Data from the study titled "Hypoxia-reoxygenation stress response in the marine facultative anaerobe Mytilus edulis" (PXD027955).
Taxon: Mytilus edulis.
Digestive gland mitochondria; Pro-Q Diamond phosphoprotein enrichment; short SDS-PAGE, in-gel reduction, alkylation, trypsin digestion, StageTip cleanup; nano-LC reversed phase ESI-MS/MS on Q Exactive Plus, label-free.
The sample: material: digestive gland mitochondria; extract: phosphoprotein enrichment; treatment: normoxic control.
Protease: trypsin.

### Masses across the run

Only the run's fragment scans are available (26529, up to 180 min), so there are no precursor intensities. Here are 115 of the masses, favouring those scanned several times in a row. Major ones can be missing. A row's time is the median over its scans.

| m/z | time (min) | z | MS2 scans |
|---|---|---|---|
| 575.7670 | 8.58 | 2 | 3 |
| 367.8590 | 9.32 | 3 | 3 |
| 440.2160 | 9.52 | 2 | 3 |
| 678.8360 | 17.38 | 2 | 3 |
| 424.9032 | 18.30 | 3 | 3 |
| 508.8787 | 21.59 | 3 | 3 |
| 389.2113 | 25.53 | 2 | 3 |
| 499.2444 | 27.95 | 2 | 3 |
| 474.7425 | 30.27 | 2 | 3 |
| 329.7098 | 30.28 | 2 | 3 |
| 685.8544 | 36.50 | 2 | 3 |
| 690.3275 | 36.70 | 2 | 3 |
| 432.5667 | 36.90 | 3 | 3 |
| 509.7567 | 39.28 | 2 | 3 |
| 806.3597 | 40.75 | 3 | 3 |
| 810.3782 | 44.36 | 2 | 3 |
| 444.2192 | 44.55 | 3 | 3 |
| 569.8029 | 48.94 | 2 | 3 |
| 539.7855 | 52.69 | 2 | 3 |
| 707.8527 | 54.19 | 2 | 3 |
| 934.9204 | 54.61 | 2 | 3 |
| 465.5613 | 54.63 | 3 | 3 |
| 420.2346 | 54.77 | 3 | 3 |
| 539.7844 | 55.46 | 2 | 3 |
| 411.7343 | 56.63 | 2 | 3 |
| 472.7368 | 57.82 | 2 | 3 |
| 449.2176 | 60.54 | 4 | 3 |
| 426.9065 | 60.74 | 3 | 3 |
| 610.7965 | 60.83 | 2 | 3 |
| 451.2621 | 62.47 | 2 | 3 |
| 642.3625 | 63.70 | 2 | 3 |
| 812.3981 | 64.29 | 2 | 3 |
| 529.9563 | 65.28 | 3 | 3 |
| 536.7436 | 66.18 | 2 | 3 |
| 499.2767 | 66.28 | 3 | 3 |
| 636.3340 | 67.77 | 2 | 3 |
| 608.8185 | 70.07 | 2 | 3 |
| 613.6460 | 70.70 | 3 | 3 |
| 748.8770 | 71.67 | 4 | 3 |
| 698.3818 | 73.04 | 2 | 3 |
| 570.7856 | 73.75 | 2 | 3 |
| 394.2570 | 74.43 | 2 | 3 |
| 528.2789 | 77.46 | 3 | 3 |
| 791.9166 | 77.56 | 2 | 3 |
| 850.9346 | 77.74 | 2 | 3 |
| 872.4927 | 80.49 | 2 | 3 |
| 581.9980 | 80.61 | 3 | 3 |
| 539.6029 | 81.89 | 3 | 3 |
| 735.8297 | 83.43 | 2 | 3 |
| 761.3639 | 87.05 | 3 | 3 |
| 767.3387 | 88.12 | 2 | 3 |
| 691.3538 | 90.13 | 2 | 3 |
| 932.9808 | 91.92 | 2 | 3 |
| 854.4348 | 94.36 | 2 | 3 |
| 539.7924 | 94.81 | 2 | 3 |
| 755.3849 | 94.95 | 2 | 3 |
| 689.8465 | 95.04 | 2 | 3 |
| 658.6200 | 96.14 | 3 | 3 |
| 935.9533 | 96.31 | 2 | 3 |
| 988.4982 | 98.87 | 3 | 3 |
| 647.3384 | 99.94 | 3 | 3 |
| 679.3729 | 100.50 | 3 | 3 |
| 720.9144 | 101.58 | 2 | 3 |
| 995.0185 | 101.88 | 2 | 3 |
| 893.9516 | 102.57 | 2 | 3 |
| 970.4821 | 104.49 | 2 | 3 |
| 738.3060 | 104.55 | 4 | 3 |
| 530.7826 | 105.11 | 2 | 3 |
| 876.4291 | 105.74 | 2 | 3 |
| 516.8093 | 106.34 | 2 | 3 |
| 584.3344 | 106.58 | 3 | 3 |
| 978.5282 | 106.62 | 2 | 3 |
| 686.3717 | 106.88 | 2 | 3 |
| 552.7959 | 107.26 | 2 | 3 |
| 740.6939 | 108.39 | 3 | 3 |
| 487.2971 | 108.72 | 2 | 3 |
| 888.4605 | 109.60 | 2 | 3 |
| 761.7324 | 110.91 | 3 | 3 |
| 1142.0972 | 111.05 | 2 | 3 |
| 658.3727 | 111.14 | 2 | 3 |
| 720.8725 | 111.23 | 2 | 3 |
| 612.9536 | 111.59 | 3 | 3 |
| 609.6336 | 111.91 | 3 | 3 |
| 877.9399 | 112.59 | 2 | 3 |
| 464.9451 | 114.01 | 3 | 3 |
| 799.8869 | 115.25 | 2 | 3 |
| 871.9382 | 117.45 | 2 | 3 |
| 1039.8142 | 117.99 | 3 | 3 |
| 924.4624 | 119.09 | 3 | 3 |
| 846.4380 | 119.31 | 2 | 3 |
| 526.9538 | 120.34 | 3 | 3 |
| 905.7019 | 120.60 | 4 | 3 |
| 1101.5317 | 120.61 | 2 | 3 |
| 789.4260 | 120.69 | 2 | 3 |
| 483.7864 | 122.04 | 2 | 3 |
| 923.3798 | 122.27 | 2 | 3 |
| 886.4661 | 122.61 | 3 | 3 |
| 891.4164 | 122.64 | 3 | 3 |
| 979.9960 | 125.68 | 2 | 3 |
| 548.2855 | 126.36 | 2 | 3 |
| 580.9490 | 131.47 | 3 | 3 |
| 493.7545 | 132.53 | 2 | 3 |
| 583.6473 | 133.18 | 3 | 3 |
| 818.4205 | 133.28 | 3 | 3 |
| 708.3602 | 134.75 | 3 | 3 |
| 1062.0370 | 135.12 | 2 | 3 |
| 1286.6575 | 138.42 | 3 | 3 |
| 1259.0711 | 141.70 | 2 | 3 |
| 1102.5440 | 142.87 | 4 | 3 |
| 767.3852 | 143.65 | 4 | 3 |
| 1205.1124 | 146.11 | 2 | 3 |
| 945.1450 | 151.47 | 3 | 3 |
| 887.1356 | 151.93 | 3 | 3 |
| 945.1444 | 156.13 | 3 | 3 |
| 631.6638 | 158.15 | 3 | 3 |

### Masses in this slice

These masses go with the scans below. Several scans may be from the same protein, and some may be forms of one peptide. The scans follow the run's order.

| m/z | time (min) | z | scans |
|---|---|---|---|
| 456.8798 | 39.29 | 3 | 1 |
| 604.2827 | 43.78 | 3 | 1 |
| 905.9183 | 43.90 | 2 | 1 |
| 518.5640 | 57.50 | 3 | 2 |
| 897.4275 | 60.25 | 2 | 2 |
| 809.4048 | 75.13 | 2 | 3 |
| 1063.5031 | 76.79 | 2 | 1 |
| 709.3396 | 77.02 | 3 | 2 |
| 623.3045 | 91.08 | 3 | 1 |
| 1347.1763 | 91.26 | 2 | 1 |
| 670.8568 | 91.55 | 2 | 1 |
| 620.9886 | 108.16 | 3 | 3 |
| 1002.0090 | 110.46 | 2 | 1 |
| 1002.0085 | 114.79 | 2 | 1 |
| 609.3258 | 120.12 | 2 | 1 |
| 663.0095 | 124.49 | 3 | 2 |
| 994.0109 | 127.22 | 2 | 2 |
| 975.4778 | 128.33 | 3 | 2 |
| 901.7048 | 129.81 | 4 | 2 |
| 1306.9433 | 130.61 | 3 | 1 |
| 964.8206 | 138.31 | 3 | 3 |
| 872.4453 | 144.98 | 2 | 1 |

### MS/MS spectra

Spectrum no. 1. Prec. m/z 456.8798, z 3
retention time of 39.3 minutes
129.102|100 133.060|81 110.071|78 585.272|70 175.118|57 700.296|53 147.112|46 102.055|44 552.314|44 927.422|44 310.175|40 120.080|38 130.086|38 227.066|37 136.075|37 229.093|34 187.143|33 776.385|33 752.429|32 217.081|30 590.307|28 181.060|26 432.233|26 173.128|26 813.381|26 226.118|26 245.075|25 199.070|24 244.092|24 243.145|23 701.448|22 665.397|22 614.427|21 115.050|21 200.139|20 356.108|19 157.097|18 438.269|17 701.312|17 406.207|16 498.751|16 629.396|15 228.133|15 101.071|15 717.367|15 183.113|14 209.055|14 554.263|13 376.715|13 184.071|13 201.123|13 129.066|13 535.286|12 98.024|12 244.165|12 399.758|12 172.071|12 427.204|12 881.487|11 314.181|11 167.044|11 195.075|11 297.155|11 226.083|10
Ranking:
1. DQEDESLNKYK: confident, 99%
Peak annotations: 101.071: imm(Q), 102.055: imm(E), 129.102: y1-H2O, 130.086: y1-NH3, 136.075: imm(Y), 147.112: y1, 226.083: b2-H2O, 227.066: b2-NH3, 244.092: b2, 310.175: y2, 356.108: b3-NH3, 376.715: y6++, 406.207: int. NKY, 432.233: y7-H2O++, 438.269: y3, 498.751: y8++, 535.286: y4-NH3, 552.314: y4, 554.263: y9-H2O++, 665.397: y5, 752.429: y6

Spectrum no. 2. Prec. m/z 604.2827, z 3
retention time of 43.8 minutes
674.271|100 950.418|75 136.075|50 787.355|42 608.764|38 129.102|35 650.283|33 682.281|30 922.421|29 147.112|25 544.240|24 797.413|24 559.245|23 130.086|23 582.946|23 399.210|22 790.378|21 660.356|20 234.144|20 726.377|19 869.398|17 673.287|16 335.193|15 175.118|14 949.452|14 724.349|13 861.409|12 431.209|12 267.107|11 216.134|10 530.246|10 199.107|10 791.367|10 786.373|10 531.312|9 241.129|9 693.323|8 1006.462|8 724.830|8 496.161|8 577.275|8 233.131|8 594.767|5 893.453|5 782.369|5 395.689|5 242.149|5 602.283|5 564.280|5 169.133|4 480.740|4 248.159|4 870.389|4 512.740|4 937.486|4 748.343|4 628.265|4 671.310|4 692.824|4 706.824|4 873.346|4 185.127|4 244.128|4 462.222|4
Ranking:
1. TREGN[Deamidated]DLYHEM[Oxidation]ITSK: probable, 95%
Peak annotations: 129.102: y1-H2O, 130.086: y1-NH3, 136.075: imm(Y), 147.112: y1, 216.134: y2-H2O, 234.144: y2, 241.129: b2-NH3, 267.107: int. HE, 335.193: y3, 399.210: y7-CH4SO++, 431.209: y7++, 480.740: y8-CH4SO++, 512.740: y8++, 531.312: y5-CH4SO, 544.240: b9++, 559.245: b5, 582.946: precursor-CH4SO+++, 608.764: b10++, 660.356: y6-CH4SO, 674.271: b6, 682.281: b11++, 724.349: y6, 787.355: b7, 797.413: y7-CH4SO, 861.409: y7, 922.421: a8, 950.418: b8, 1006.462: y8-H2O

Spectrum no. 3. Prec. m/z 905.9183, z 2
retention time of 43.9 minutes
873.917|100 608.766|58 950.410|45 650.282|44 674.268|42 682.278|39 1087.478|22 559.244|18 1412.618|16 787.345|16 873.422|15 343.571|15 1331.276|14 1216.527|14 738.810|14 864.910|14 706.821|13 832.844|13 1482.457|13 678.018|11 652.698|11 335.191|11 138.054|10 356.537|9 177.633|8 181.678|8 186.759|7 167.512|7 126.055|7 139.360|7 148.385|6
Same neutral mass as scan 2, at another charge and at about the same time. Shared peaks include that scan's b5, b6, b7, b8, b10++, b11++ and y3.
Ranking:
1. TREGN[Deamidated]DLYHEM[Oxidation]ITSK: probable, 95%
Peak annotations: 335.191: y3, 559.244: b5, 608.766: b10++, 674.268: b6, 682.278: b11++, 738.810: b12++, 787.345: b7, 832.844: b14++, 873.917: precursor-CH4SO++, 950.410: b8, 1087.478: b9, 1216.527: b10

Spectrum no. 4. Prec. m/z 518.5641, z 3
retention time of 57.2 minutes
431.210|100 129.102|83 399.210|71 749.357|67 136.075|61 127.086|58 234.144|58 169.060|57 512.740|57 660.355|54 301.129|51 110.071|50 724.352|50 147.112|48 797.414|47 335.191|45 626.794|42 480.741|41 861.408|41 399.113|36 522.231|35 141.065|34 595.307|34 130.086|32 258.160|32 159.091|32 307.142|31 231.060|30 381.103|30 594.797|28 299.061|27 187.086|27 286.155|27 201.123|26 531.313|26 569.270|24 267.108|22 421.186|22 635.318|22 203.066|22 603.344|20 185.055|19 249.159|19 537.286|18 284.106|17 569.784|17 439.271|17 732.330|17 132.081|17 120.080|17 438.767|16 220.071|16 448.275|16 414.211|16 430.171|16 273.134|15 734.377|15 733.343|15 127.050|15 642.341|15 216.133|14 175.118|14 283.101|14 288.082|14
Against scan 2, the neutral mass is about 257.16 Da lighter. Shared peaks include scan 2's y1, y2, y3, y6, y7, y7++ and y8++.
Ranking:
1. EGN[Deamidated]DLYHEM[Oxidation]ITSK: probable, 95%
Peak annotations: 110.071: imm(H), 129.102: y1-H2O, 130.086: y1-NH3, 136.075: imm(Y), 147.112: y1, 169.060: b2-H2O, 216.133: y2-H2O, 234.144: y2, 288.082: int. GN[Deamidated]D, 335.191: y3, 399.113: b4-H2O, 399.210: y7-CH4SO++, 414.211: int. LYH, 430.171: int. YHE, 431.210: y7++, 448.275: y4, 480.741: y8-CH4SO++, 512.740: y8++, 531.313: y5-CH4SO, 594.797: y10-CH4SO++, 595.307: y5, 626.794: y10++, 660.355: y6-CH4SO, 724.352: y6, 797.414: y7-CH4SO, 861.408: y7

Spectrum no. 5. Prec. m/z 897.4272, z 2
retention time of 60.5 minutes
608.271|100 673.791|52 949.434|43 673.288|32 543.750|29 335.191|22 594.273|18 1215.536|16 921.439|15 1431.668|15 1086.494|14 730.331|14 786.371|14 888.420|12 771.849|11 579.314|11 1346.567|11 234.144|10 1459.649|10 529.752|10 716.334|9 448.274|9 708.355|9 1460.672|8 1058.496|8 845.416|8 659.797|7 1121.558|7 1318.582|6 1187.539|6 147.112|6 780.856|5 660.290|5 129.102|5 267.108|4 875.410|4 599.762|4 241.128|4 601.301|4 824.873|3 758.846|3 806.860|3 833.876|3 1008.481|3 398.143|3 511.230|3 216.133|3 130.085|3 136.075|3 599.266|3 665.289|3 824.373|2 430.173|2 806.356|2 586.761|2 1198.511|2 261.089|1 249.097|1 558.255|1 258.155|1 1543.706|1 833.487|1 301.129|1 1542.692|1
Against scan 3, this peptide measures about 16.98 Da lighter. Shared peaks include scan 3's y3. Moved by the same mass, divided by the ion's charge: scan 3's b11++ to 673.791, b12++ to 730.331.
Ranking:
1. TREGNDLYHEMITSK: confident, 99%
Peak annotations: 129.102: y1-H2O, 130.085: y1-NH3, 136.075: imm(Y), 147.112: y1, 216.133: y2-H2O, 234.144: y2, 241.128: b2-NH3, 249.097: int. HE-H2O, 258.155: b2, 261.089: int. EM, 267.108: int. HE, 301.129: int. YH, 335.191: y3, 430.173: int. YHE, 448.274: y4, 511.230: int. HEMI, 543.750: b9++, 579.314: y5, 599.266: b10-H2O++, 599.762: b10-NH3++, 608.271: b10++, 673.288: b6, 673.791: b11++, 708.355: y6, 730.331: b12++, 771.849: b13-H2O++, 780.856: b13++, 786.371: b7, 824.373: b14++, 824.873: b14++ 13C, 845.416: y7, 888.420: precursor-H2O++, 921.439: a8, 949.434: b8, 1008.481: y8, 1058.496: a9, 1086.494: b9, 1121.558: y9, 1187.539: a10, 1198.511: b10-NH3, 1215.536: b10, 1318.582: a11, 1346.567: b11, 1431.668: a12, 1459.649: b12, 1542.692: b13-H2O, 1543.706: b13-H2O 13C

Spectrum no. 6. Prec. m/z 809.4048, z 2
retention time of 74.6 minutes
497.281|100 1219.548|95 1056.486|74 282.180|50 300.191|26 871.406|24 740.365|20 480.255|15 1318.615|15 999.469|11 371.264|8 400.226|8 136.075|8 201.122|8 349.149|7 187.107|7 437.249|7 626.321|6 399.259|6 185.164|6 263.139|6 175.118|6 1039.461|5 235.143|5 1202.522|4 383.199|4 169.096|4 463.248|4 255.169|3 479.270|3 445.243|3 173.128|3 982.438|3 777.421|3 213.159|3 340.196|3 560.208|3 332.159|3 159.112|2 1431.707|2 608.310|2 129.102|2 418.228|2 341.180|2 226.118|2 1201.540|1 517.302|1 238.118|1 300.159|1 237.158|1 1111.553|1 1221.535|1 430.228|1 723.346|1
Ranking:
1. VSLVYGQMNEPPGAR: confident, 99%
Peak annotations: 136.075: imm(Y), 159.112: a2, 169.096: b2-H2O, 173.128: int. SL-CO, 175.118: y1, 185.164: int. LV-CO, 187.107: b2, 201.122: int. SL, 213.159: int. LV, 226.118: int. PGA, 235.143: int. VY-CO, 263.139: int. VY, 282.180: b3-H2O, 300.191: b3, 349.149: int. YGQ, 371.264: a4, 383.199: y4-NH3, 399.259: b4, 400.226: y4, 480.255: y5-NH3, 497.281: y5, 608.310: y6-H2O, 626.321: y6, 723.346: y7-NH3, 740.365: y7, 871.406: y8, 982.438: y9-NH3, 999.469: y9, 1039.461: y10-NH3, 1056.486: y10, 1202.522: y11-NH3, 1219.548: y11, 1318.615: y12, 1431.707: y13

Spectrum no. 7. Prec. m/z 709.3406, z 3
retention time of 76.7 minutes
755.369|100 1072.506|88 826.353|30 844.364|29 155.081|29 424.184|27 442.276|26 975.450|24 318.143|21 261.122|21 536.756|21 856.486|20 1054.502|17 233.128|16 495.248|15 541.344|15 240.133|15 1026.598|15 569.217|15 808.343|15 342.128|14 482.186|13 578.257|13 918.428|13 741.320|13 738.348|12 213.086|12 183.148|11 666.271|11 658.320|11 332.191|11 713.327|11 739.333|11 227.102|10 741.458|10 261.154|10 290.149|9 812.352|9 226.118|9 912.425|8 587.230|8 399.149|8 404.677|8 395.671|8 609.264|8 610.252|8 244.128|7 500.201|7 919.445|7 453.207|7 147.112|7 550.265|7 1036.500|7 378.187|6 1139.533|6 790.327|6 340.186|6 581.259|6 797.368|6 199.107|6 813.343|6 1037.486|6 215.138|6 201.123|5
Ranking:
1. EKPDEGTSPIPGYPYYANK: confident, 99%
Peak annotations: 147.112: y1, 155.081: int. PG, 213.086: int. PD, 227.102: b4-NH3++, 233.128: int. YP-CO, 240.133: b2-H2O, 244.128: y2-NH3, 261.122: int. YP, 261.154: y2, 318.143: int. PGY, 332.191: y3, 342.128: int. PDE, 378.187: y6++, 399.149: int. PDEG, 424.184: int. YPY, 495.248: y4, 536.756: y9++, 578.257: int. PGYPY, 581.259: b5-H2O, 587.230: int. PDEGTS, 609.264: int. PYYAN, 658.320: y5, 738.348: y6-NH3, 741.320: int. PGYPYY, 755.369: y6, 826.353: b8-H2O, 844.364: b8, 918.428: y7, 975.450: y8, 1054.502: b10, 1072.506: y9

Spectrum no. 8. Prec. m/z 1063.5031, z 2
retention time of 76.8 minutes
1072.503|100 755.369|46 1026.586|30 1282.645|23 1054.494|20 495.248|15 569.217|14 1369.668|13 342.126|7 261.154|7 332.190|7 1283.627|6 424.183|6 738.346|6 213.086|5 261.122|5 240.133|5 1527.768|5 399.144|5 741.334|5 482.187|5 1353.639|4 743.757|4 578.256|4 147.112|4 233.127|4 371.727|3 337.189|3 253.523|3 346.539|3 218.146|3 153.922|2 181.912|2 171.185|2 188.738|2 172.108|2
The same neutral mass as scan 7, in a different charge state and at about the same time. Shared peaks include scan 7's b10, y1, y2, y3, y4, y6 and y9.
Ranking:
1. EKPDEGTSPIPGYPYYANK: confident, 99%
Peak annotations: 147.112: y1, 213.086: int. PD, 233.127: int. YP-CO, 240.133: b2-H2O, 261.122: int. YP, 261.154: y2, 332.190: y3, 337.189: b3-H2O, 342.126: int. PDE, 424.183: int. YPY, 495.248: y4, 578.256: int. PGYPY, 738.346: y6-NH3, 755.369: y6, 1054.494: b10, 1072.503: y9, 1282.645: y11, 1353.639: b13-H2O, 1369.668: y12

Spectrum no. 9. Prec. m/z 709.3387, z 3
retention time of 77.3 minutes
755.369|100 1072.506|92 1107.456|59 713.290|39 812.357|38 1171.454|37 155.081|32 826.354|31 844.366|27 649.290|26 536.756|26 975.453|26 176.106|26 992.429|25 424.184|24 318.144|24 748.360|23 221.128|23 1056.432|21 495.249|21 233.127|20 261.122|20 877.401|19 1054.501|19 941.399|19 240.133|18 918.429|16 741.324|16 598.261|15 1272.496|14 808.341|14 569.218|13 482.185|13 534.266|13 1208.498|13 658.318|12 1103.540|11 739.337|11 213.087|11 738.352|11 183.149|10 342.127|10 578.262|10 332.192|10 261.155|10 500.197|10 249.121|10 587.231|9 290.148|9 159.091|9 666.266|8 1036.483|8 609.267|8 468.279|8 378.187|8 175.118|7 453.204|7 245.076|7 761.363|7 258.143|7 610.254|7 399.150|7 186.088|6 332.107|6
The same neutral mass as scan 8, in a different charge state. The peaks in common include scan 8's b10, y2, y3, y4, y6 and y9.
Ranking:
1. EKPDEGTSPIPGYPYYANK: confident, 99%
Peak annotations: 240.133: b2-H2O, 258.143: b2, 261.155: y2, 318.144: int. PGY, 332.192: y3, 342.127: int. PDE, 378.187: y6++, 399.150: int. PDEG, 424.184: int. YPY, 495.249: y4, 500.197: int. PDEGT, 536.756: y9++, 578.262: int. PGYPY, 587.231: int. PDEGTS, 609.267: int. PYYAN, 658.318: y5, 741.324: int. PGYPYY, 755.369: y6, 826.354: b8-H2O, 844.366: b8, 877.401: y16-H2O++, 918.429: y7, 975.453: y8, 1036.483: b10-H2O, 1054.501: b10, 1072.506: y9

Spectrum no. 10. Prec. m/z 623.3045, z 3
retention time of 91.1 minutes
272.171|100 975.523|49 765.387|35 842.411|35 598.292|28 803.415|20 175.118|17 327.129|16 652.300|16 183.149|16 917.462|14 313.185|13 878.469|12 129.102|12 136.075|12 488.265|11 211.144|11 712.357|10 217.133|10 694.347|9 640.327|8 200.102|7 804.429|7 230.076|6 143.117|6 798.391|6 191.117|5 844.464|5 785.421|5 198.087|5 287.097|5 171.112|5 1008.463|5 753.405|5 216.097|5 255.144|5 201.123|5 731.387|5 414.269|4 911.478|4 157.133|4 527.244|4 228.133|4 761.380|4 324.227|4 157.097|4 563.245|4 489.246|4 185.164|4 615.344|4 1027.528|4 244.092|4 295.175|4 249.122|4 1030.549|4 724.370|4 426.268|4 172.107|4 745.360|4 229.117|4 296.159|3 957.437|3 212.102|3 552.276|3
Ranking:
1. QALLGGGDAQDPFPNDPR: confident, 99%
Peak annotations: 143.117: int. LG-CO, 171.112: int. LG, 172.107: a2, 175.118: y1, 200.102: b2, 212.102: int. PN, 216.097: int. QD-CO, 228.133: int. LGG, 230.076: int. ND, 244.092: int. QD, 255.144: y2-NH3, 272.171: y2, 287.097: int. GGGD, 295.175: b3-H2O, 296.159: b3-NH3, 313.185: b3, 327.129: int. PND, 426.268: b4, 598.292: y5, 694.347: b8-H2O, 712.357: b8, 745.360: y6, 765.387: b9-H2O, 842.411: y7, 957.437: y8, 1008.463: b11-H2O

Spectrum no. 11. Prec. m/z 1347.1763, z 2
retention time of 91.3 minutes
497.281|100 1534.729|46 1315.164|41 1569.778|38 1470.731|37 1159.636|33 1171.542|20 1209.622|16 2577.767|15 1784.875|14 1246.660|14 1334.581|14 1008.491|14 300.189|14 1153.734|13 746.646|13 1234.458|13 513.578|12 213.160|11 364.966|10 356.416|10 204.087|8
Ranking:
1. VISLTDDTSKVSLVYGQM[Oxidation]NEPPGAR: possible, 60%
Peak annotations: 213.160: b2, 300.189: b3, 497.281: y5, 1008.491: y10-CH4SO, 1159.636: b11, 1171.542: y11-CH4SO, 1246.660: b12, 1470.731: y14-CH4SO, 1534.729: y14

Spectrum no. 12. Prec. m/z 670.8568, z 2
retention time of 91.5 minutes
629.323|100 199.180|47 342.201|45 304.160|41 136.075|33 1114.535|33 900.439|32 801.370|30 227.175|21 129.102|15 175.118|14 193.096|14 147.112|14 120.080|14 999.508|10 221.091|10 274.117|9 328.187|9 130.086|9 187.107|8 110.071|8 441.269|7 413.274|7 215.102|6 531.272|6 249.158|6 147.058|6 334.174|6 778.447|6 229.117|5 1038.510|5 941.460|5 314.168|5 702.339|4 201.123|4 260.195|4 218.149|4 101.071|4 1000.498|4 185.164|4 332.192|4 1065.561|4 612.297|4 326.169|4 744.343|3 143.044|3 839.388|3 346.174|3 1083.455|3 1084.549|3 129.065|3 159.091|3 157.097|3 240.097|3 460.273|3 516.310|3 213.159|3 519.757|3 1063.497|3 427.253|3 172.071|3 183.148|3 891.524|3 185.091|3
Ranking:
1. IIN[Deamidated]VVGDPIDER: confident, 99%
Peak annotations: 129.102: int. VG-CO, 157.097: int. VG, 175.118: y1, 187.107: int. N[Deamidated]V-CO, 199.180: a2, 201.123: int. IN[Deamidated]-CO, 215.102: int. N[Deamidated]V, 227.175: b2, 229.117: int. IN[Deamidated], 304.160: y2, 314.168: int. N[Deamidated]VV, 326.169: int. DPI, 328.187: int. IN[Deamidated]V, 342.201: b3, 413.274: a4, 427.253: int. IN[Deamidated]VV, 441.269: b4, 612.297: y5-NH3, 629.323: y5, 744.343: y6, 801.370: y7, 900.439: y8, 999.508: y9, 1114.535: y10

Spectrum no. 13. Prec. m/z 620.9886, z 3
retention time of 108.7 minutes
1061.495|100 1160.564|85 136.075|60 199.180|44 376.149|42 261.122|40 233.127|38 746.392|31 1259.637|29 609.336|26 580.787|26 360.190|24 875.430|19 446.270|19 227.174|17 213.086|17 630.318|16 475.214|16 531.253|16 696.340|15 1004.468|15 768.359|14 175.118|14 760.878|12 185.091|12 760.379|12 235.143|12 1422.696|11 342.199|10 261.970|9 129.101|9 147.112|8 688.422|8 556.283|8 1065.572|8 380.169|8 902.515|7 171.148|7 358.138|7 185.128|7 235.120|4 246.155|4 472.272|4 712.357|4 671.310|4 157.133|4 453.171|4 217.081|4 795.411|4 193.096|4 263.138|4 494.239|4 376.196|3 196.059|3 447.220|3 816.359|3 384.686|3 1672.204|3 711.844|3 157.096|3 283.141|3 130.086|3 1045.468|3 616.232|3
Ranking:
1. ILDPYVVGEEHYTVAR: confident, 99%
Peak annotations: 129.101: int. VG-CO, 136.075: imm(Y), 157.096: int. VG, 175.118: y1, 185.091: int. DP-CO, 199.180: a2, 213.086: int. DP, 227.174: b2, 233.127: int. PY-CO, 235.143: int. YV-CO, 246.155: y2, 261.122: int. PY, 263.138: int. YV, 342.199: b3, 360.190: int. PYV, 376.149: int. DPY, 446.270: y4, 453.171: int. GEEH, 475.214: int. DPYV, 531.253: y9++, 580.787: y10++, 609.336: y5, 630.318: y11++, 711.844: y12++, 746.392: y6, 760.379: y13++, 760.878: y13++ 13C, 875.430: y7, 1004.468: y8, 1061.495: y9, 1160.564: y10, 1259.637: y11, 1422.696: y12

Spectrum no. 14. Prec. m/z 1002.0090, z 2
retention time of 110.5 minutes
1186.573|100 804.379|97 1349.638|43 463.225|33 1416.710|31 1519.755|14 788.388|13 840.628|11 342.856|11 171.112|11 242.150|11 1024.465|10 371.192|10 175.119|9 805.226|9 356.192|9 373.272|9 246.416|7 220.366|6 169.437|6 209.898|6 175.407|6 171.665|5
Ranking:
1. GIAELGIYPAVDP[Oxidation]LDSNSR: possible, 55%
2. GIAELGIYP[Oxidation]AVDPLDSNSR: unlikely, 15%
Peak annotations (first sequence): 171.112: b2, 175.119: y1, 242.150: b3, 371.192: b4, 463.225: y4, 804.379: y7, 1186.573: y11, 1349.638: y12, 1519.755: y14

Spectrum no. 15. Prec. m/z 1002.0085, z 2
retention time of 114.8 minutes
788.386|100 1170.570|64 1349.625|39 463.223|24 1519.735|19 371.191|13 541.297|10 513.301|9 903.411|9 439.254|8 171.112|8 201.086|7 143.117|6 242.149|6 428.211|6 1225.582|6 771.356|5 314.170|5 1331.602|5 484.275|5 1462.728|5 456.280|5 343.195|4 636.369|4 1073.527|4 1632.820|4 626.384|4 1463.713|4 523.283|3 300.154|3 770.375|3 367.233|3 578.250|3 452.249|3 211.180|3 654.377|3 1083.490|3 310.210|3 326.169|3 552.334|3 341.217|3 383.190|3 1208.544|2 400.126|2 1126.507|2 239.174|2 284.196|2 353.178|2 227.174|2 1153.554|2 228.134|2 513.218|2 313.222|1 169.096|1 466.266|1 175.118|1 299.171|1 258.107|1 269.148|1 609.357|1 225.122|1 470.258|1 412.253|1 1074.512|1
Ranking: no reliable match

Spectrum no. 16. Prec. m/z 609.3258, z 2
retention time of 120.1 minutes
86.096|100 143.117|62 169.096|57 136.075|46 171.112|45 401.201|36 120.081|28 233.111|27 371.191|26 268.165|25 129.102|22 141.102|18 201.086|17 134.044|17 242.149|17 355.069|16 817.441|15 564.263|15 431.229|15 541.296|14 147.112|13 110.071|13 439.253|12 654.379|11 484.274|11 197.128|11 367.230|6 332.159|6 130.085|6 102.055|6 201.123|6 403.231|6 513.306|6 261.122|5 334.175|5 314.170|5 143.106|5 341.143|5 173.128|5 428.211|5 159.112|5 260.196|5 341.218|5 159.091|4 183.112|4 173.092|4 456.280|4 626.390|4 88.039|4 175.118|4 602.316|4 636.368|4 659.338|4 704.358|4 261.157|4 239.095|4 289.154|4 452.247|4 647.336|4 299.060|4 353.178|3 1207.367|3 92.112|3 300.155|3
Ranking:
1. GIAELGIYPAVD: confident, 99%
Peak annotations: 86.096: imm(L/I), 88.039: imm(D), 102.055: imm(E), 134.044: y1, 136.075: imm(Y), 141.102: int. PA-CO, 143.117: a2, 169.096: int. PA, 171.112: b2, 173.092: int. AE-CO, 201.086: int. AE, 233.111: y2, 242.149: b3, 261.122: int. YP, 268.165: int. PAV, 300.155: int. ELG, 314.170: int. IAE, 332.159: int. YPA, 334.175: int. GIY, 353.178: b4-H2O, 371.191: b4, 401.201: y4, 431.229: int. GIYP, 456.280: a5, 484.274: b5, 541.296: b6, 564.263: y5, 636.368: b7-H2O, 654.379: b7, 659.338: y6-H2O, 817.441: b8

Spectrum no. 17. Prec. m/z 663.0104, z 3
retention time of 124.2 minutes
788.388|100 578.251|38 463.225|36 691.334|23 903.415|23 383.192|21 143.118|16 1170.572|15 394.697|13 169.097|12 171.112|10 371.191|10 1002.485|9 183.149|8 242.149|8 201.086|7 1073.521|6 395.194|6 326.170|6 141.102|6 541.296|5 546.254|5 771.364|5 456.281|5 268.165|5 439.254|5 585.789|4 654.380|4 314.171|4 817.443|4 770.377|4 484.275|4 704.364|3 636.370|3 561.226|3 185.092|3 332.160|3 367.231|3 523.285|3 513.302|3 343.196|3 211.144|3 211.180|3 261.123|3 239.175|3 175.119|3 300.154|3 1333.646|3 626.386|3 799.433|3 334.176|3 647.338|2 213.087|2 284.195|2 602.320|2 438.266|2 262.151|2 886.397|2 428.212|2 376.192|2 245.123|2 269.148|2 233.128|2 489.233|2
Against scan 16, this peptide measures about 769.37 Da heavier. Recurring here: that scan's b2, b3, b4, b5, b6, b7 and b8. Shifted by that mass: that scan's y1 to 903.415 (y8 here), y2 to 1002.485 (y9 here), y4 to 1170.572 (y11 here), y5 to 1333.646 (y12 here).
Ranking:
1. GIAELGIYPAVDPLDSNSR: confident, 99%
Peak annotations: 141.102: int. PA-CO, 143.118: a2, 169.097: int. PA, 171.112: b2, 175.119: y1, 183.149: int. PL-CO, 185.092: int. DP-CO, 201.086: int. AE, 211.144: int. PL, 213.087: int. DP, 233.128: int. YP-CO, 242.149: b3, 245.123: y2-NH3, 261.123: int. YP, 262.151: y2, 268.165: int. PAV, 284.195: int. LGI, 300.154: int. ELG, 314.171: int. IAE, 326.170: int. DPL, 332.160: int. YPA, 334.176: int. GIY, 343.196: a4, 371.191: b4, 376.192: y3, 383.192: int. PAVD, 394.697: y7++, 456.281: a5, 463.225: y4, 484.275: b5, 513.302: a6, 523.285: b6-H2O, 541.296: b6, 561.226: y5-NH3, 578.251: y5, 585.789: y11++, 626.386: a7, 636.370: b7-H2O, 654.380: b7, 691.334: y6, 770.377: y7-H2O, 771.364: y7-NH3, 788.388: y7, 799.433: b8-H2O, 817.443: b8, 903.415: y8, 1002.485: y9, 1073.521: y10, 1170.572: y11, 1333.646: y12

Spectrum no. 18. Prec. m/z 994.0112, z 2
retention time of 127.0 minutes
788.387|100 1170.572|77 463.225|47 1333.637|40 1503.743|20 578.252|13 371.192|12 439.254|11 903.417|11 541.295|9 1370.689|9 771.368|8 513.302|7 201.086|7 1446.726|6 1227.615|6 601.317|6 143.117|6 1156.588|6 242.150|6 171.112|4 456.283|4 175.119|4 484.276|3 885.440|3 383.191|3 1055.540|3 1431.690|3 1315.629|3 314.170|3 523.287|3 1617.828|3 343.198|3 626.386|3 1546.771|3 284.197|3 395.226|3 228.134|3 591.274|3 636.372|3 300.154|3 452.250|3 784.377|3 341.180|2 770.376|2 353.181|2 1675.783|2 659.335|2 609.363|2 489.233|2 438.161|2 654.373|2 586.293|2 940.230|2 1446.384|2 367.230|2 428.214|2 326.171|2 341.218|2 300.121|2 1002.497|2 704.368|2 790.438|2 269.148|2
Same neutral mass as scan 17, at another charge, but 3 min later. The peaks in common include scan 17's b6, y1, y4, y5, y7, y8, y11 and y12.
Ranking:
1. GIAELGIYPAVDPLDSNSR: confident, 99%
Peak annotations: 143.117: a2, 171.112: b2, 175.119: y1, 201.086: int. AE, 242.150: b3, 284.197: int. LGI, 300.154: int. ELG, 314.170: int. IAE, 326.171: int. DPL, 343.198: a4, 353.181: b4-H2O, 371.192: b4, 383.191: int. PAVD, 456.283: a5, 463.225: y4, 484.276: b5, 513.302: a6, 523.287: b6-H2O, 541.295: b6, 578.252: y5, 636.372: b7-H2O, 770.376: y7-H2O, 771.368: y7-NH3, 788.387: y7, 903.417: y8, 1170.572: y11, 1315.629: y12-H2O, 1333.637: y12, 1446.726: y13, 1503.743: y14

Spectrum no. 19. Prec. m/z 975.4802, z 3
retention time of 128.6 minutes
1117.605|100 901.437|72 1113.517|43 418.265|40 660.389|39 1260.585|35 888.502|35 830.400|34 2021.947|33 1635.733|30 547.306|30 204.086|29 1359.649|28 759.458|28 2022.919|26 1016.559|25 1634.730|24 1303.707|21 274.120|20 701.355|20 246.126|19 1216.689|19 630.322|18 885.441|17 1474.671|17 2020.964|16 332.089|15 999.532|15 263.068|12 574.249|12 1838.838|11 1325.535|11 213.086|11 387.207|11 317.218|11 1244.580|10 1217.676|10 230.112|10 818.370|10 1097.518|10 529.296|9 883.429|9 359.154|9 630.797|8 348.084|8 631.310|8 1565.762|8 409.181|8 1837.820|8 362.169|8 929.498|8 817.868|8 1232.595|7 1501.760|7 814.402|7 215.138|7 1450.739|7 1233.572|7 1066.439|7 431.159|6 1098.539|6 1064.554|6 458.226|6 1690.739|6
Ranking:
1. YLSIH[Oxidation]AEAPDFVDM[Oxidation]SVTQEVLETGIK: possible, 45%
Peak annotations: 213.086: int. PD, 230.112: int. TQ, 263.068: int. DM[Oxidation], 317.218: y3, 359.154: int. TQE, 362.169: int. DFV, 418.265: y4, 458.226: int. VTQE, 529.296: y5-H2O, 547.306: y5, 574.249: int. PDFVD, 630.322: b5, 630.797: b11++, 660.389: y6, 701.355: b6, 759.458: y7, 830.400: b7, 883.429: b8-H2O, 888.502: y8, 901.437: b8, 999.532: y9-NH3, 1016.559: y9, 1113.517: b10, 1117.605: y10, 1232.595: a11, 1260.585: b11, 1303.707: y12, 1359.649: b12, 1450.739: y13, 1474.671: b13, 1501.760: y14-CH4SO, 1565.762: y14, 1690.739: b15-H2O

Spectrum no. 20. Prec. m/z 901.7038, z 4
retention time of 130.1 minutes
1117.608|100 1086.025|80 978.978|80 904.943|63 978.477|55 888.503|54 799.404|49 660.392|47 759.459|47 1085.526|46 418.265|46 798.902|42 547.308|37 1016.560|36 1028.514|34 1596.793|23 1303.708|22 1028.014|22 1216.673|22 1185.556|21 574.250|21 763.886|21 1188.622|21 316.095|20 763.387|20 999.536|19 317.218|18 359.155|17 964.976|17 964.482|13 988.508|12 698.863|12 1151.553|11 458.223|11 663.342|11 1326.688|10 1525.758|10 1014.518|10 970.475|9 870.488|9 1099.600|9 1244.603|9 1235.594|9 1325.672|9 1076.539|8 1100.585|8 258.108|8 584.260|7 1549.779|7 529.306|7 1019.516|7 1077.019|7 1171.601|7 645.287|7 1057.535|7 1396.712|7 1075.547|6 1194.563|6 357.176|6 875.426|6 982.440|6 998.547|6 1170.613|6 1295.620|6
Ranking:
1. GPVNTDKYLSIHAEAPDFVDMSVTQEVLETGIK: confident, 99%
Peak annotations: 258.108: int. QE, 317.218: y3, 357.176: int. QEV, 359.155: int. TQE, 418.265: y4, 458.223: int. VTQE, 547.308: y5, 574.250: int. PDFVD, 584.260: b6, 660.392: y6, 663.342: b12++, 698.863: b13++, 759.459: y7, 763.387: b14++, 763.886: b14++ 13C, 798.902: b15++, 799.404: b15++ 13C, 870.488: y8-H2O, 875.426: b8, 888.503: y8, 904.943: b17++, 978.477: b18++, 978.978: b18++ 13C, 988.508: b9, 998.547: y9-H2O, 999.536: y9-NH3, 1016.560: y9, 1028.014: b19++, 1028.514: b19++ 13C, 1057.535: b10-H2O, 1075.547: b10, 1077.019: b20-NH3++, 1085.526: b20++, 1086.025: b20++ 13C, 1099.600: y10-H2O, 1100.585: y10-NH3, 1117.608: y10, 1170.613: b11-H2O, 1171.601: b11-NH3, 1185.556: b22-H2O++, 1188.622: b11, 1194.563: b22++, 1216.673: y11, 1235.594: b23-NH3++, 1303.708: y12, 1325.672: b12, 1396.712: b13, 1525.758: b14, 1549.779: y14, 1596.793: b15

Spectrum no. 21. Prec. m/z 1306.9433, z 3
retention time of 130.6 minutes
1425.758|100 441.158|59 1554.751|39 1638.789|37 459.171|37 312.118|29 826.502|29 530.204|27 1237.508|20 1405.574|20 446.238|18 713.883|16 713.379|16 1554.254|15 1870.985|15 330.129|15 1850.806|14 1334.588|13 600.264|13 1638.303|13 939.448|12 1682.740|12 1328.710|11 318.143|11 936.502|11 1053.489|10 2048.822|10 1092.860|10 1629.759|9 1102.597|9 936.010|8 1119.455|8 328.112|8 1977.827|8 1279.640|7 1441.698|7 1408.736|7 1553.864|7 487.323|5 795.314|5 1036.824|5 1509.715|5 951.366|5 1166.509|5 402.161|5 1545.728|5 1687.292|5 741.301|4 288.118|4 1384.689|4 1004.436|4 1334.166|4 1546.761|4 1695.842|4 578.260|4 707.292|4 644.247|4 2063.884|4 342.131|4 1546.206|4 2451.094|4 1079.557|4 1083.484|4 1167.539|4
Ranking:
1. [Acetyl]-AESEANPAPEDVHEEDTNAPGYKPPEFEPLENILK: probable, 90%
Peak annotations: 288.118: int. SEA, 312.118: b3-H2O, 318.143: int. PGY, 330.129: b3, 342.131: int. PED, 402.161: int. SEAN, 441.158: b4-H2O, 446.238: int. PGYK, 459.171: b4, 487.323: y4, 530.204: b5, 578.260: int. PEDVH, 600.264: int. PPEFE, 644.247: b6, 713.379: y12++, 713.883: y12++ 13C, 741.301: b7, 795.314: b8-NH3, 826.502: y7, 936.010: y16++, 1102.597: y9, 1328.710: y11, 1334.166: y23++, 1408.736: y12-NH3, 1425.758: y12, 1545.728: y27-NH3++, 1553.864: y13, 1554.254: y27++, 1554.751: y27++ 13C, 1629.759: y29-NH3++, 1638.303: y29++, 1870.985: y16, 1977.827: b18, 2048.822: b19

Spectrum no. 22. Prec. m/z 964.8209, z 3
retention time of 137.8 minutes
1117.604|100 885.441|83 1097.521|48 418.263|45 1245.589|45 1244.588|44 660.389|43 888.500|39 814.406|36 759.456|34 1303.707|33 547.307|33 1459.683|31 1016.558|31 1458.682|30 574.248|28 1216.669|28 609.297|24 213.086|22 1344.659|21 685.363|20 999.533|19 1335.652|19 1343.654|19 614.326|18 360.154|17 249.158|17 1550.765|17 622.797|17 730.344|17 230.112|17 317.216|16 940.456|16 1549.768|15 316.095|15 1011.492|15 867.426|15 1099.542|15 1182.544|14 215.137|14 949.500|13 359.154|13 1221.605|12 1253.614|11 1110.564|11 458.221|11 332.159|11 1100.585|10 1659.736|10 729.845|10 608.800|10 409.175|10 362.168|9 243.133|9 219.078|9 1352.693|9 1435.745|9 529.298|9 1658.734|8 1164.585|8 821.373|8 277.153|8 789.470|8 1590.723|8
Compared with scan 20, this peptide measures about 711.35 Da lighter. Shared peaks include scan 20's y6, y7, y8, y9, y10, y11, y12 and y14. Moved by the same mass, divided by the ion's charge: that scan's b12 to 614.326 (b5 here), b13 to 685.363 (b6 here), b14 to 814.406 (b7 here), b15 to 885.441 (b8 here), b18++ to 622.797 (b11++ here).
Ranking:
1. YLSIHAEAPDFVDMSVTQEVLETGIK: probable, 90%
Peak annotations: 213.086: int. PD, 215.137: int. LE-CO, 219.078: int. MS, 230.112: int. TQ, 243.133: int. LE, 249.158: a2, 277.153: b2, 317.216: y3, 359.154: int. TQE, 360.154: int. PDF, 362.168: int. DFV, 418.263: y4, 458.221: int. VTQE, 529.298: y5-H2O, 547.307: y5, 574.248: int. PDFVD, 614.326: b5, 622.797: b11++, 660.389: y6, 685.363: b6, 729.845: b13++, 730.344: b13++ 13C, 759.456: y7, 814.406: b7, 867.426: b8-H2O, 885.441: b8, 888.500: y8, 999.533: y9-NH3, 1016.558: y9, 1097.521: b10, 1100.585: y10-NH3, 1117.604: y10, 1216.669: y11, 1244.588: b11, 1245.589: b11 13C, 1303.707: y12, 1343.654: b12, 1344.659: b12 13C, 1458.682: b13, 1459.683: b13 13C, 1549.768: y14, 1550.765: y14 13C, 1658.734: b15-H2O, 1659.736: b15-H2O 13C

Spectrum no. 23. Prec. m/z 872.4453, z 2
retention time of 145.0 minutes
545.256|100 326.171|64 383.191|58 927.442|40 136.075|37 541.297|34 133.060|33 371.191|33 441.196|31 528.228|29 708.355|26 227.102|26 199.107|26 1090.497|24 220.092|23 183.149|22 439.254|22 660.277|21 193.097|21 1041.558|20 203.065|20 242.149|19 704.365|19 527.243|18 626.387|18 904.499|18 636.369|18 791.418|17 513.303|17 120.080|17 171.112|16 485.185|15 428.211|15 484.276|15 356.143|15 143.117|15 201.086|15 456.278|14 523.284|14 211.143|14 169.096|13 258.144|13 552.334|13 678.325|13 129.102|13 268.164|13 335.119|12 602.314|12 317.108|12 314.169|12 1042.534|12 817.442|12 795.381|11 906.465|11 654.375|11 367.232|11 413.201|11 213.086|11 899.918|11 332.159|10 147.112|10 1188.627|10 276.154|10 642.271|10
Compared with scan 18, the neutral mass is about 243.13 Da lighter. Recurring here: that scan's b2, b3, b4, b5 and b6. Shifted by that mass: that scan's y4 to 220.092 (y2 here), y5 to 335.119 (y3 here), y7 to 545.256 (y5 here), y8 to 660.277 (y6 here), y11 to 927.442 (y9 here).
Ranking:
1. GIAELGIYPAVDPLDSN: confident, 99%
Peak annotations: 133.060: y1, 136.075: imm(Y), 143.117: a2, 169.096: int. PA, 171.112: b2, 183.149: int. PL-CO, 201.086: int. AE, 203.065: y2-NH3, 211.143: int. PL, 213.086: int. DP, 220.092: y2, 242.149: b3, 268.164: int. PAV, 314.169: int. IAE, 317.108: y3-H2O, 326.171: int. DPL, 332.159: int. YPA, 335.119: y3, 371.191: b4, 383.191: int. PAVD, 413.201: int. PLDS, 441.196: int. DPLD, 456.278: a5, 484.276: b5, 513.303: a6, 523.284: b6-H2O, 527.243: y5-H2O, 528.228: y5-NH3, 541.297: b6, 545.256: y5, 626.387: a7, 636.369: b7-H2O, 642.271: y6-H2O, 654.375: b7, 660.277: y6, 817.442: b8, 927.442: y9, 1090.497: y10

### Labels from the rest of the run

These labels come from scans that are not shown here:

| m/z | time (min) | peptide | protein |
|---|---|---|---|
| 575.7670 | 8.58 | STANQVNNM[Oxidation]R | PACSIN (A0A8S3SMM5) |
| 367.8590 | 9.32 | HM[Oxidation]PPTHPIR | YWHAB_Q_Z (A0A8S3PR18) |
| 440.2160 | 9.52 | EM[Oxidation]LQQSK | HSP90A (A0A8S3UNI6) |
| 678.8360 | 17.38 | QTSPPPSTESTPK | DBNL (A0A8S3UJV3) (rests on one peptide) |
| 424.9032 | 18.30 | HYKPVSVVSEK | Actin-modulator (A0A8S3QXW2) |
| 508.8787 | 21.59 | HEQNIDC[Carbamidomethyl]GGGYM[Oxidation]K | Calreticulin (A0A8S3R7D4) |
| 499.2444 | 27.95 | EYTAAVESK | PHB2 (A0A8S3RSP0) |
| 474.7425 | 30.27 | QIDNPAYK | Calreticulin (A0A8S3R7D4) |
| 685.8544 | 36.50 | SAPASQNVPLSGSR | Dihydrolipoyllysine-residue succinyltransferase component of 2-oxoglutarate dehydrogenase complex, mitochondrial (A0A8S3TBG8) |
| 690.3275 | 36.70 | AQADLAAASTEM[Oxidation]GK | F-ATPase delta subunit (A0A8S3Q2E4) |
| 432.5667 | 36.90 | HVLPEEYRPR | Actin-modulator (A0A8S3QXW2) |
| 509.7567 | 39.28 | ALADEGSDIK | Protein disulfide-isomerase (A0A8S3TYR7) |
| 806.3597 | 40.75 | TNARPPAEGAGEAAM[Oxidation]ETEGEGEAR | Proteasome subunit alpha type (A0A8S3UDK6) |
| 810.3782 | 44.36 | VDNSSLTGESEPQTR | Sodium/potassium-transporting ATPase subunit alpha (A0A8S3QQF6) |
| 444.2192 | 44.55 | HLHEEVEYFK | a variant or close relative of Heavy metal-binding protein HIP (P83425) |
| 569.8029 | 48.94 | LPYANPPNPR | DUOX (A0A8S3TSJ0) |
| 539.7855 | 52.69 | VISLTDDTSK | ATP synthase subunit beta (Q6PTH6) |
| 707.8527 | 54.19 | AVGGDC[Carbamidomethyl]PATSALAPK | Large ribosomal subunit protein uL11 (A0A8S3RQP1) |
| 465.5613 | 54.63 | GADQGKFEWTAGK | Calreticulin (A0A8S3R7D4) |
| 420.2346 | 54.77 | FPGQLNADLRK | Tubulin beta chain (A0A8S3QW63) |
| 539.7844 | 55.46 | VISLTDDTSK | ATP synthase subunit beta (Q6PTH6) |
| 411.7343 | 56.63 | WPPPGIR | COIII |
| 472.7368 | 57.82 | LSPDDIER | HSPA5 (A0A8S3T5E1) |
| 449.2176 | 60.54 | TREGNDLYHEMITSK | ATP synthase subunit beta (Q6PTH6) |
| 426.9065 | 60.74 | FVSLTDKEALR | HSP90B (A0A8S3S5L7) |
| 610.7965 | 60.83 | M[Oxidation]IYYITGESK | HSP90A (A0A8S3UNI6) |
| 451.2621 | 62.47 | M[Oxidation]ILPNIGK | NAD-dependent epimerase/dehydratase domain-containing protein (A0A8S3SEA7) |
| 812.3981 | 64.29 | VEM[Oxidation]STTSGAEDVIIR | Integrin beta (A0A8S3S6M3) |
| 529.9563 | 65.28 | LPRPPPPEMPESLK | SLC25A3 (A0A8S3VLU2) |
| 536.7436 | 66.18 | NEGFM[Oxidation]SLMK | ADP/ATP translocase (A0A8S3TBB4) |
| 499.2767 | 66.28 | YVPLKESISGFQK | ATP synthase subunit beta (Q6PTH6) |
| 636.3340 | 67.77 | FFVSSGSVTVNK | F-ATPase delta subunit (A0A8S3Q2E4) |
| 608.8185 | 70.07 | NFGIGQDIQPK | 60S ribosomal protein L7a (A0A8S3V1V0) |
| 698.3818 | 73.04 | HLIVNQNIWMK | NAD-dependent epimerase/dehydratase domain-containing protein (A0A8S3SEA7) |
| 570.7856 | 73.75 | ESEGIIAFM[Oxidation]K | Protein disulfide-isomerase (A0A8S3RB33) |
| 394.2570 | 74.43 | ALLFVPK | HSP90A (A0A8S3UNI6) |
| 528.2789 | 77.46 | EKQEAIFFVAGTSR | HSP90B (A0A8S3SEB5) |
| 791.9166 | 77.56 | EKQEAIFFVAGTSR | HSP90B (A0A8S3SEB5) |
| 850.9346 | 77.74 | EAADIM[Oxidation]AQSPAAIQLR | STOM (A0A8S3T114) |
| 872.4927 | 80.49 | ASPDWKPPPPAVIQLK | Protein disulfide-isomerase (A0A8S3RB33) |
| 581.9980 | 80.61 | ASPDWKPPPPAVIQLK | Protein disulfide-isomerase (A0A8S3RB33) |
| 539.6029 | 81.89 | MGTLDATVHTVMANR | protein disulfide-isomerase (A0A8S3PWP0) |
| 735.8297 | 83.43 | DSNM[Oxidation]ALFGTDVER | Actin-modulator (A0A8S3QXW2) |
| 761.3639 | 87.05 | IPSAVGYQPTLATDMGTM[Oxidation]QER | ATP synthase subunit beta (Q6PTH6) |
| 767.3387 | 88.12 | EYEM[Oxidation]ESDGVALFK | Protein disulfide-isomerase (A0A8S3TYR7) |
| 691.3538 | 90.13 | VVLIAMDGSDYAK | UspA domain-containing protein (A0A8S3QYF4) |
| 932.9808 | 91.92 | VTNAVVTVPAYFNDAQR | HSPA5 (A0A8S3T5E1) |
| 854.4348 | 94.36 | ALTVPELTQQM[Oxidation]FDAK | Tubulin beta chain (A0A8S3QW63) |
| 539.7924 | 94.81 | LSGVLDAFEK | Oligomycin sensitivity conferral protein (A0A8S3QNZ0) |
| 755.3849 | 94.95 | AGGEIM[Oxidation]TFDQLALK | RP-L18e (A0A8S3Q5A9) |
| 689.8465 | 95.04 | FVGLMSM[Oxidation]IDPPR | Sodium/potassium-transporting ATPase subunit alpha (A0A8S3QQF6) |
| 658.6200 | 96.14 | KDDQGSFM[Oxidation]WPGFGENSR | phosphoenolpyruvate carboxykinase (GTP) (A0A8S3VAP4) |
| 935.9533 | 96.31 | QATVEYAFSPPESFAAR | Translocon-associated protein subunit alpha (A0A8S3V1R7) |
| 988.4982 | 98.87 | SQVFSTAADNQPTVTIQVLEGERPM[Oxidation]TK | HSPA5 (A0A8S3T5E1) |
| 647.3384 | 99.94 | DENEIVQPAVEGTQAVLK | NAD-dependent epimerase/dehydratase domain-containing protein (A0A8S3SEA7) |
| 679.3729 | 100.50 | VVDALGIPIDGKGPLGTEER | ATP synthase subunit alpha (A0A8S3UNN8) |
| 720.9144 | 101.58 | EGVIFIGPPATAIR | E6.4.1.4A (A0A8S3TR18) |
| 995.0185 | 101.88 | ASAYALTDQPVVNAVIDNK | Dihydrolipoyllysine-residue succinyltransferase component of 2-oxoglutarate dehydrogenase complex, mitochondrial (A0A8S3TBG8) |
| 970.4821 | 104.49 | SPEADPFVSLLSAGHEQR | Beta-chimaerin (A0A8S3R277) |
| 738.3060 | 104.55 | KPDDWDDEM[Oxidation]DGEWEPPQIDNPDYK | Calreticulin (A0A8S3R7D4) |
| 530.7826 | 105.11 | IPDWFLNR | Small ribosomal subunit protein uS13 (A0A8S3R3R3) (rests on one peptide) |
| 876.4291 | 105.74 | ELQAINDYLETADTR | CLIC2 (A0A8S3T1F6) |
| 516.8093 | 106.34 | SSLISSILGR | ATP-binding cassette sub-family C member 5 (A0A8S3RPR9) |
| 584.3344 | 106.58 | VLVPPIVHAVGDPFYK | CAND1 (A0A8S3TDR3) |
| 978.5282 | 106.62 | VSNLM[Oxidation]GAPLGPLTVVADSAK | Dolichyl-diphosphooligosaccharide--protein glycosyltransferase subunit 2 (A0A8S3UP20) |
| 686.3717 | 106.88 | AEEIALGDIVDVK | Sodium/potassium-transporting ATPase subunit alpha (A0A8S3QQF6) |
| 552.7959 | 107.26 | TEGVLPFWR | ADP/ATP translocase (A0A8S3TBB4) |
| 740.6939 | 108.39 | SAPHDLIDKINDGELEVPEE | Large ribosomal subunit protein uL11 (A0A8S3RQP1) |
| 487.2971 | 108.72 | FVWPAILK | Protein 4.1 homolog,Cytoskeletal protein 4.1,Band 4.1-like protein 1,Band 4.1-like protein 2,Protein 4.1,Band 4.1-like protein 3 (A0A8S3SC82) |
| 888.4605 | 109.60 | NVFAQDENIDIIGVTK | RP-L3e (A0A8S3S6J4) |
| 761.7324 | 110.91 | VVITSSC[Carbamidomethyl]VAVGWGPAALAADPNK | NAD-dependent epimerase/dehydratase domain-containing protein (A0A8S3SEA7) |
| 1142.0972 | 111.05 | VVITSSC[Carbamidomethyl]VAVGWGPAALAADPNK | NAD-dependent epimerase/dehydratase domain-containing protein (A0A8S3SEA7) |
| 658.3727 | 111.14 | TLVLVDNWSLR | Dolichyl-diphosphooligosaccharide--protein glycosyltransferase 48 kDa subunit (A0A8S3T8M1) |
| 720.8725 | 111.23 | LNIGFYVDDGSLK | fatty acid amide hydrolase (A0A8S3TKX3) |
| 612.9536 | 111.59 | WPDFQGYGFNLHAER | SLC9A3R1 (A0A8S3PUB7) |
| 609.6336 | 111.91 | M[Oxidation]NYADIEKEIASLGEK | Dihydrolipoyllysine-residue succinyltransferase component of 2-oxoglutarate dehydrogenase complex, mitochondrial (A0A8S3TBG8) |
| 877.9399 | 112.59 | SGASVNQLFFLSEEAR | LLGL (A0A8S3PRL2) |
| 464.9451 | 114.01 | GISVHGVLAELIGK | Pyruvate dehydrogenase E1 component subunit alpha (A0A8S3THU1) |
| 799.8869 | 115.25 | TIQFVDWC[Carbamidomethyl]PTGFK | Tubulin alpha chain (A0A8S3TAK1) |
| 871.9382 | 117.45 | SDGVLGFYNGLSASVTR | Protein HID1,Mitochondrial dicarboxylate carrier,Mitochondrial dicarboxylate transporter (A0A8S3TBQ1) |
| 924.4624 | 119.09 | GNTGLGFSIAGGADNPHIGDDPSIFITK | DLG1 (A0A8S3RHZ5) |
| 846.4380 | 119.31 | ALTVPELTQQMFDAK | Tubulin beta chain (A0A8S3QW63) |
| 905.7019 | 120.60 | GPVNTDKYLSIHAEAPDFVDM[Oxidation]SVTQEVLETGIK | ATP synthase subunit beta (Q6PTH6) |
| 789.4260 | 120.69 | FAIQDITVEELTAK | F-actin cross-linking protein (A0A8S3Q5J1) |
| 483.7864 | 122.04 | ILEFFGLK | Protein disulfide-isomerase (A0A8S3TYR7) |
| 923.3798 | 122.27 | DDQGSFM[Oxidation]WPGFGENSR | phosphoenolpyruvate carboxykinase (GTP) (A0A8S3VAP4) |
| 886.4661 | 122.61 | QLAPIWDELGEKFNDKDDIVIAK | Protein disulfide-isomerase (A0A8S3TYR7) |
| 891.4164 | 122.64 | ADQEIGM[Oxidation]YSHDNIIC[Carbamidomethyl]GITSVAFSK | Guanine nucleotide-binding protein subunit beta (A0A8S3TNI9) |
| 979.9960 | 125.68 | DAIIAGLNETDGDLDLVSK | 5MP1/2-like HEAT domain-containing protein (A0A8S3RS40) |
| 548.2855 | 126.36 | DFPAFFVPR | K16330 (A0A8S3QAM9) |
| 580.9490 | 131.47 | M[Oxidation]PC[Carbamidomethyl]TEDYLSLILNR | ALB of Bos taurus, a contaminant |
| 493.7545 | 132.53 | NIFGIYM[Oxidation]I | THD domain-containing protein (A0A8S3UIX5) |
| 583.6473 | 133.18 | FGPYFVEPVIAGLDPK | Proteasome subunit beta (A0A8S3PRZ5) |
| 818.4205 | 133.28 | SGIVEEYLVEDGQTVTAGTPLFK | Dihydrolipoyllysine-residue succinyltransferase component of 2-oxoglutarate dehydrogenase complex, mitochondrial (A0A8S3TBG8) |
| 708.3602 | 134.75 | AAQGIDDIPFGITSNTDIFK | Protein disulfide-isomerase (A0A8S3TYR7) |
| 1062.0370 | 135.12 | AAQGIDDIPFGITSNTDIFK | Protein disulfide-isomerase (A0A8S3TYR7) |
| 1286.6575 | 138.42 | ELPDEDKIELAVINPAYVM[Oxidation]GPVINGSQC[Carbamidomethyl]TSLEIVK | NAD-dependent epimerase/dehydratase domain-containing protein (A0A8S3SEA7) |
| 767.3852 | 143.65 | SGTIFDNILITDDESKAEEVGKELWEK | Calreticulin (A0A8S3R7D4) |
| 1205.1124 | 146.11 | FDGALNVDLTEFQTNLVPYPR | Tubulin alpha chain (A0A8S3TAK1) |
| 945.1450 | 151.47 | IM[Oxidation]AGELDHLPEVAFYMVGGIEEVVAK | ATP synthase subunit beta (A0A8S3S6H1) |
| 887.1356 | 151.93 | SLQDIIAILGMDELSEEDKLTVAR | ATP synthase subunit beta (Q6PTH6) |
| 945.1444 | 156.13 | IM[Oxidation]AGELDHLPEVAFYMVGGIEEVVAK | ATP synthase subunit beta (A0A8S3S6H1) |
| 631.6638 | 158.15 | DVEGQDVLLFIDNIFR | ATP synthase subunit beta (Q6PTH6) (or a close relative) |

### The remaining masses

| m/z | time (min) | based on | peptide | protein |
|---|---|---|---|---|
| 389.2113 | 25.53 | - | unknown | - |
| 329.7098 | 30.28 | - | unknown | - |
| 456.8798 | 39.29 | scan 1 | DQEDESLNKYK | ARHGDI (A0A8S3VBZ6) |
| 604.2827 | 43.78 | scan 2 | TREGN[Deamidated]DLYHEM[Oxidation]ITSK | ATP synthase subunit beta (Q6PTH6) |
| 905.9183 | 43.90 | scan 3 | TREGN[Deamidated]DLYHEM[Oxidation]ITSK | ATP synthase subunit beta (Q6PTH6) |
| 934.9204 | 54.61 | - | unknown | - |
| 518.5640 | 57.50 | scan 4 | EGN[Deamidated]DLYHEM[Oxidation]ITSK | ATP synthase subunit beta (Q6PTH6) |
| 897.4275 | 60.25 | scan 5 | TREGNDLYHEMITSK | ATP synthase subunit beta (Q6PTH6) |
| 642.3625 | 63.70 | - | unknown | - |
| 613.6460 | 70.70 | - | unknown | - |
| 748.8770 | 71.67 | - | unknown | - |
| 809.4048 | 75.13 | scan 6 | VSLVYGQMNEPPGAR | ATP synthase subunit beta (Q6PTH6) |
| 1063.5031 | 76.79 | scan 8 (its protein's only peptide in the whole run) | EKPDEGTSPIPGYPYYANK | TRIB1_2 (A0A8S3SZ87) (rests on one peptide) |
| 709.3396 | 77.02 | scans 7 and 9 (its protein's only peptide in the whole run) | EKPDEGTSPIPGYPYYANK | TRIB1_2 (A0A8S3SZ87) (rests on one peptide) |
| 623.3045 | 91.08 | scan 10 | QALLGGGDAQDPFPNDPR | ARHGDI (A0A8S3VBZ6) |
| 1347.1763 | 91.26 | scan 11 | VISLTDDTSKVSLVYGQM[Oxidation]NEPPGAR (uncertain) | ATP synthase subunit beta (Q6PTH6), if the peptide is right |
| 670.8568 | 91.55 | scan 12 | IIN[Deamidated]VVGDPIDER | ATP synthase subunit beta (Q6PTH6) |
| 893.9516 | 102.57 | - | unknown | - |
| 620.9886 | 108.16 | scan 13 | ILDPYVVGEEHYTVAR | ATP synthase subunit beta (Q6PTH6) |
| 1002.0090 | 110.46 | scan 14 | GIAELGIYPAVDP[Oxidation]LDSNSR (uncertain) | ATP synthase subunit beta (Q6PTH6), if the peptide is right |
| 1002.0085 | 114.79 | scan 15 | unknown | - |
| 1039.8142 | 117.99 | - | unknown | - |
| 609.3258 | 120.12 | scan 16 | GIAELGIYPAVD | ATP synthase subunit beta (Q6PTH6) |
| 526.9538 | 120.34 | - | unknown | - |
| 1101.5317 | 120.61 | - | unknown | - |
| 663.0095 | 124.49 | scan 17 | GIAELGIYPAVDPLDSNSR | ATP synthase subunit beta (Q6PTH6) |
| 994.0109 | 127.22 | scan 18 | GIAELGIYPAVDPLDSNSR | ATP synthase subunit beta (Q6PTH6) |
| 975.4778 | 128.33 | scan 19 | YLSIH[Oxidation]AEAPDFVDM[Oxidation]SVTQEVLETGIK (only a guess) | ATP synthase subunit beta (Q6PTH6), if the peptide is right |
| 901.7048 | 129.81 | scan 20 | GPVNTDKYLSIHAEAPDFVDMSVTQEVLETGIK | ATP synthase subunit beta (Q6PTH6) |
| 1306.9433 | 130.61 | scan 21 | [Acetyl]-AESEANPAPEDVHEEDTNAPGYKPPEFEPLENILK | ARHGDI (A0A8S3VBZ6) |
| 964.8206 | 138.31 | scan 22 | YLSIHAEAPDFVDMSVTQEVLETGIK | ATP synthase subunit beta (Q6PTH6) |
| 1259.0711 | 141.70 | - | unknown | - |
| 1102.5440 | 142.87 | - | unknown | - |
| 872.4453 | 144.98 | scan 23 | GIAELGIYPAVDPLDSN | ATP synthase subunit beta (Q6PTH6) |

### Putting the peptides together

- Scans 1, 10 and 21: 3 peptides of ARHGDI (MEDL_63988, A0A8S3VBZ6). These scans cover residues 2-36 and 38-66 of its 235 residues.
- Scans 2, 3, 4, 5, 6, 12, 13, 16, 17, 18, 20, 22 and 23: 10 peptides of ATP synthase subunit beta (Q6PTH6). These scans cover residues 67-111, 163-177, 188-202 and 311-345 of its 427 residues. Scans 11, 14 and 19 may belong here too.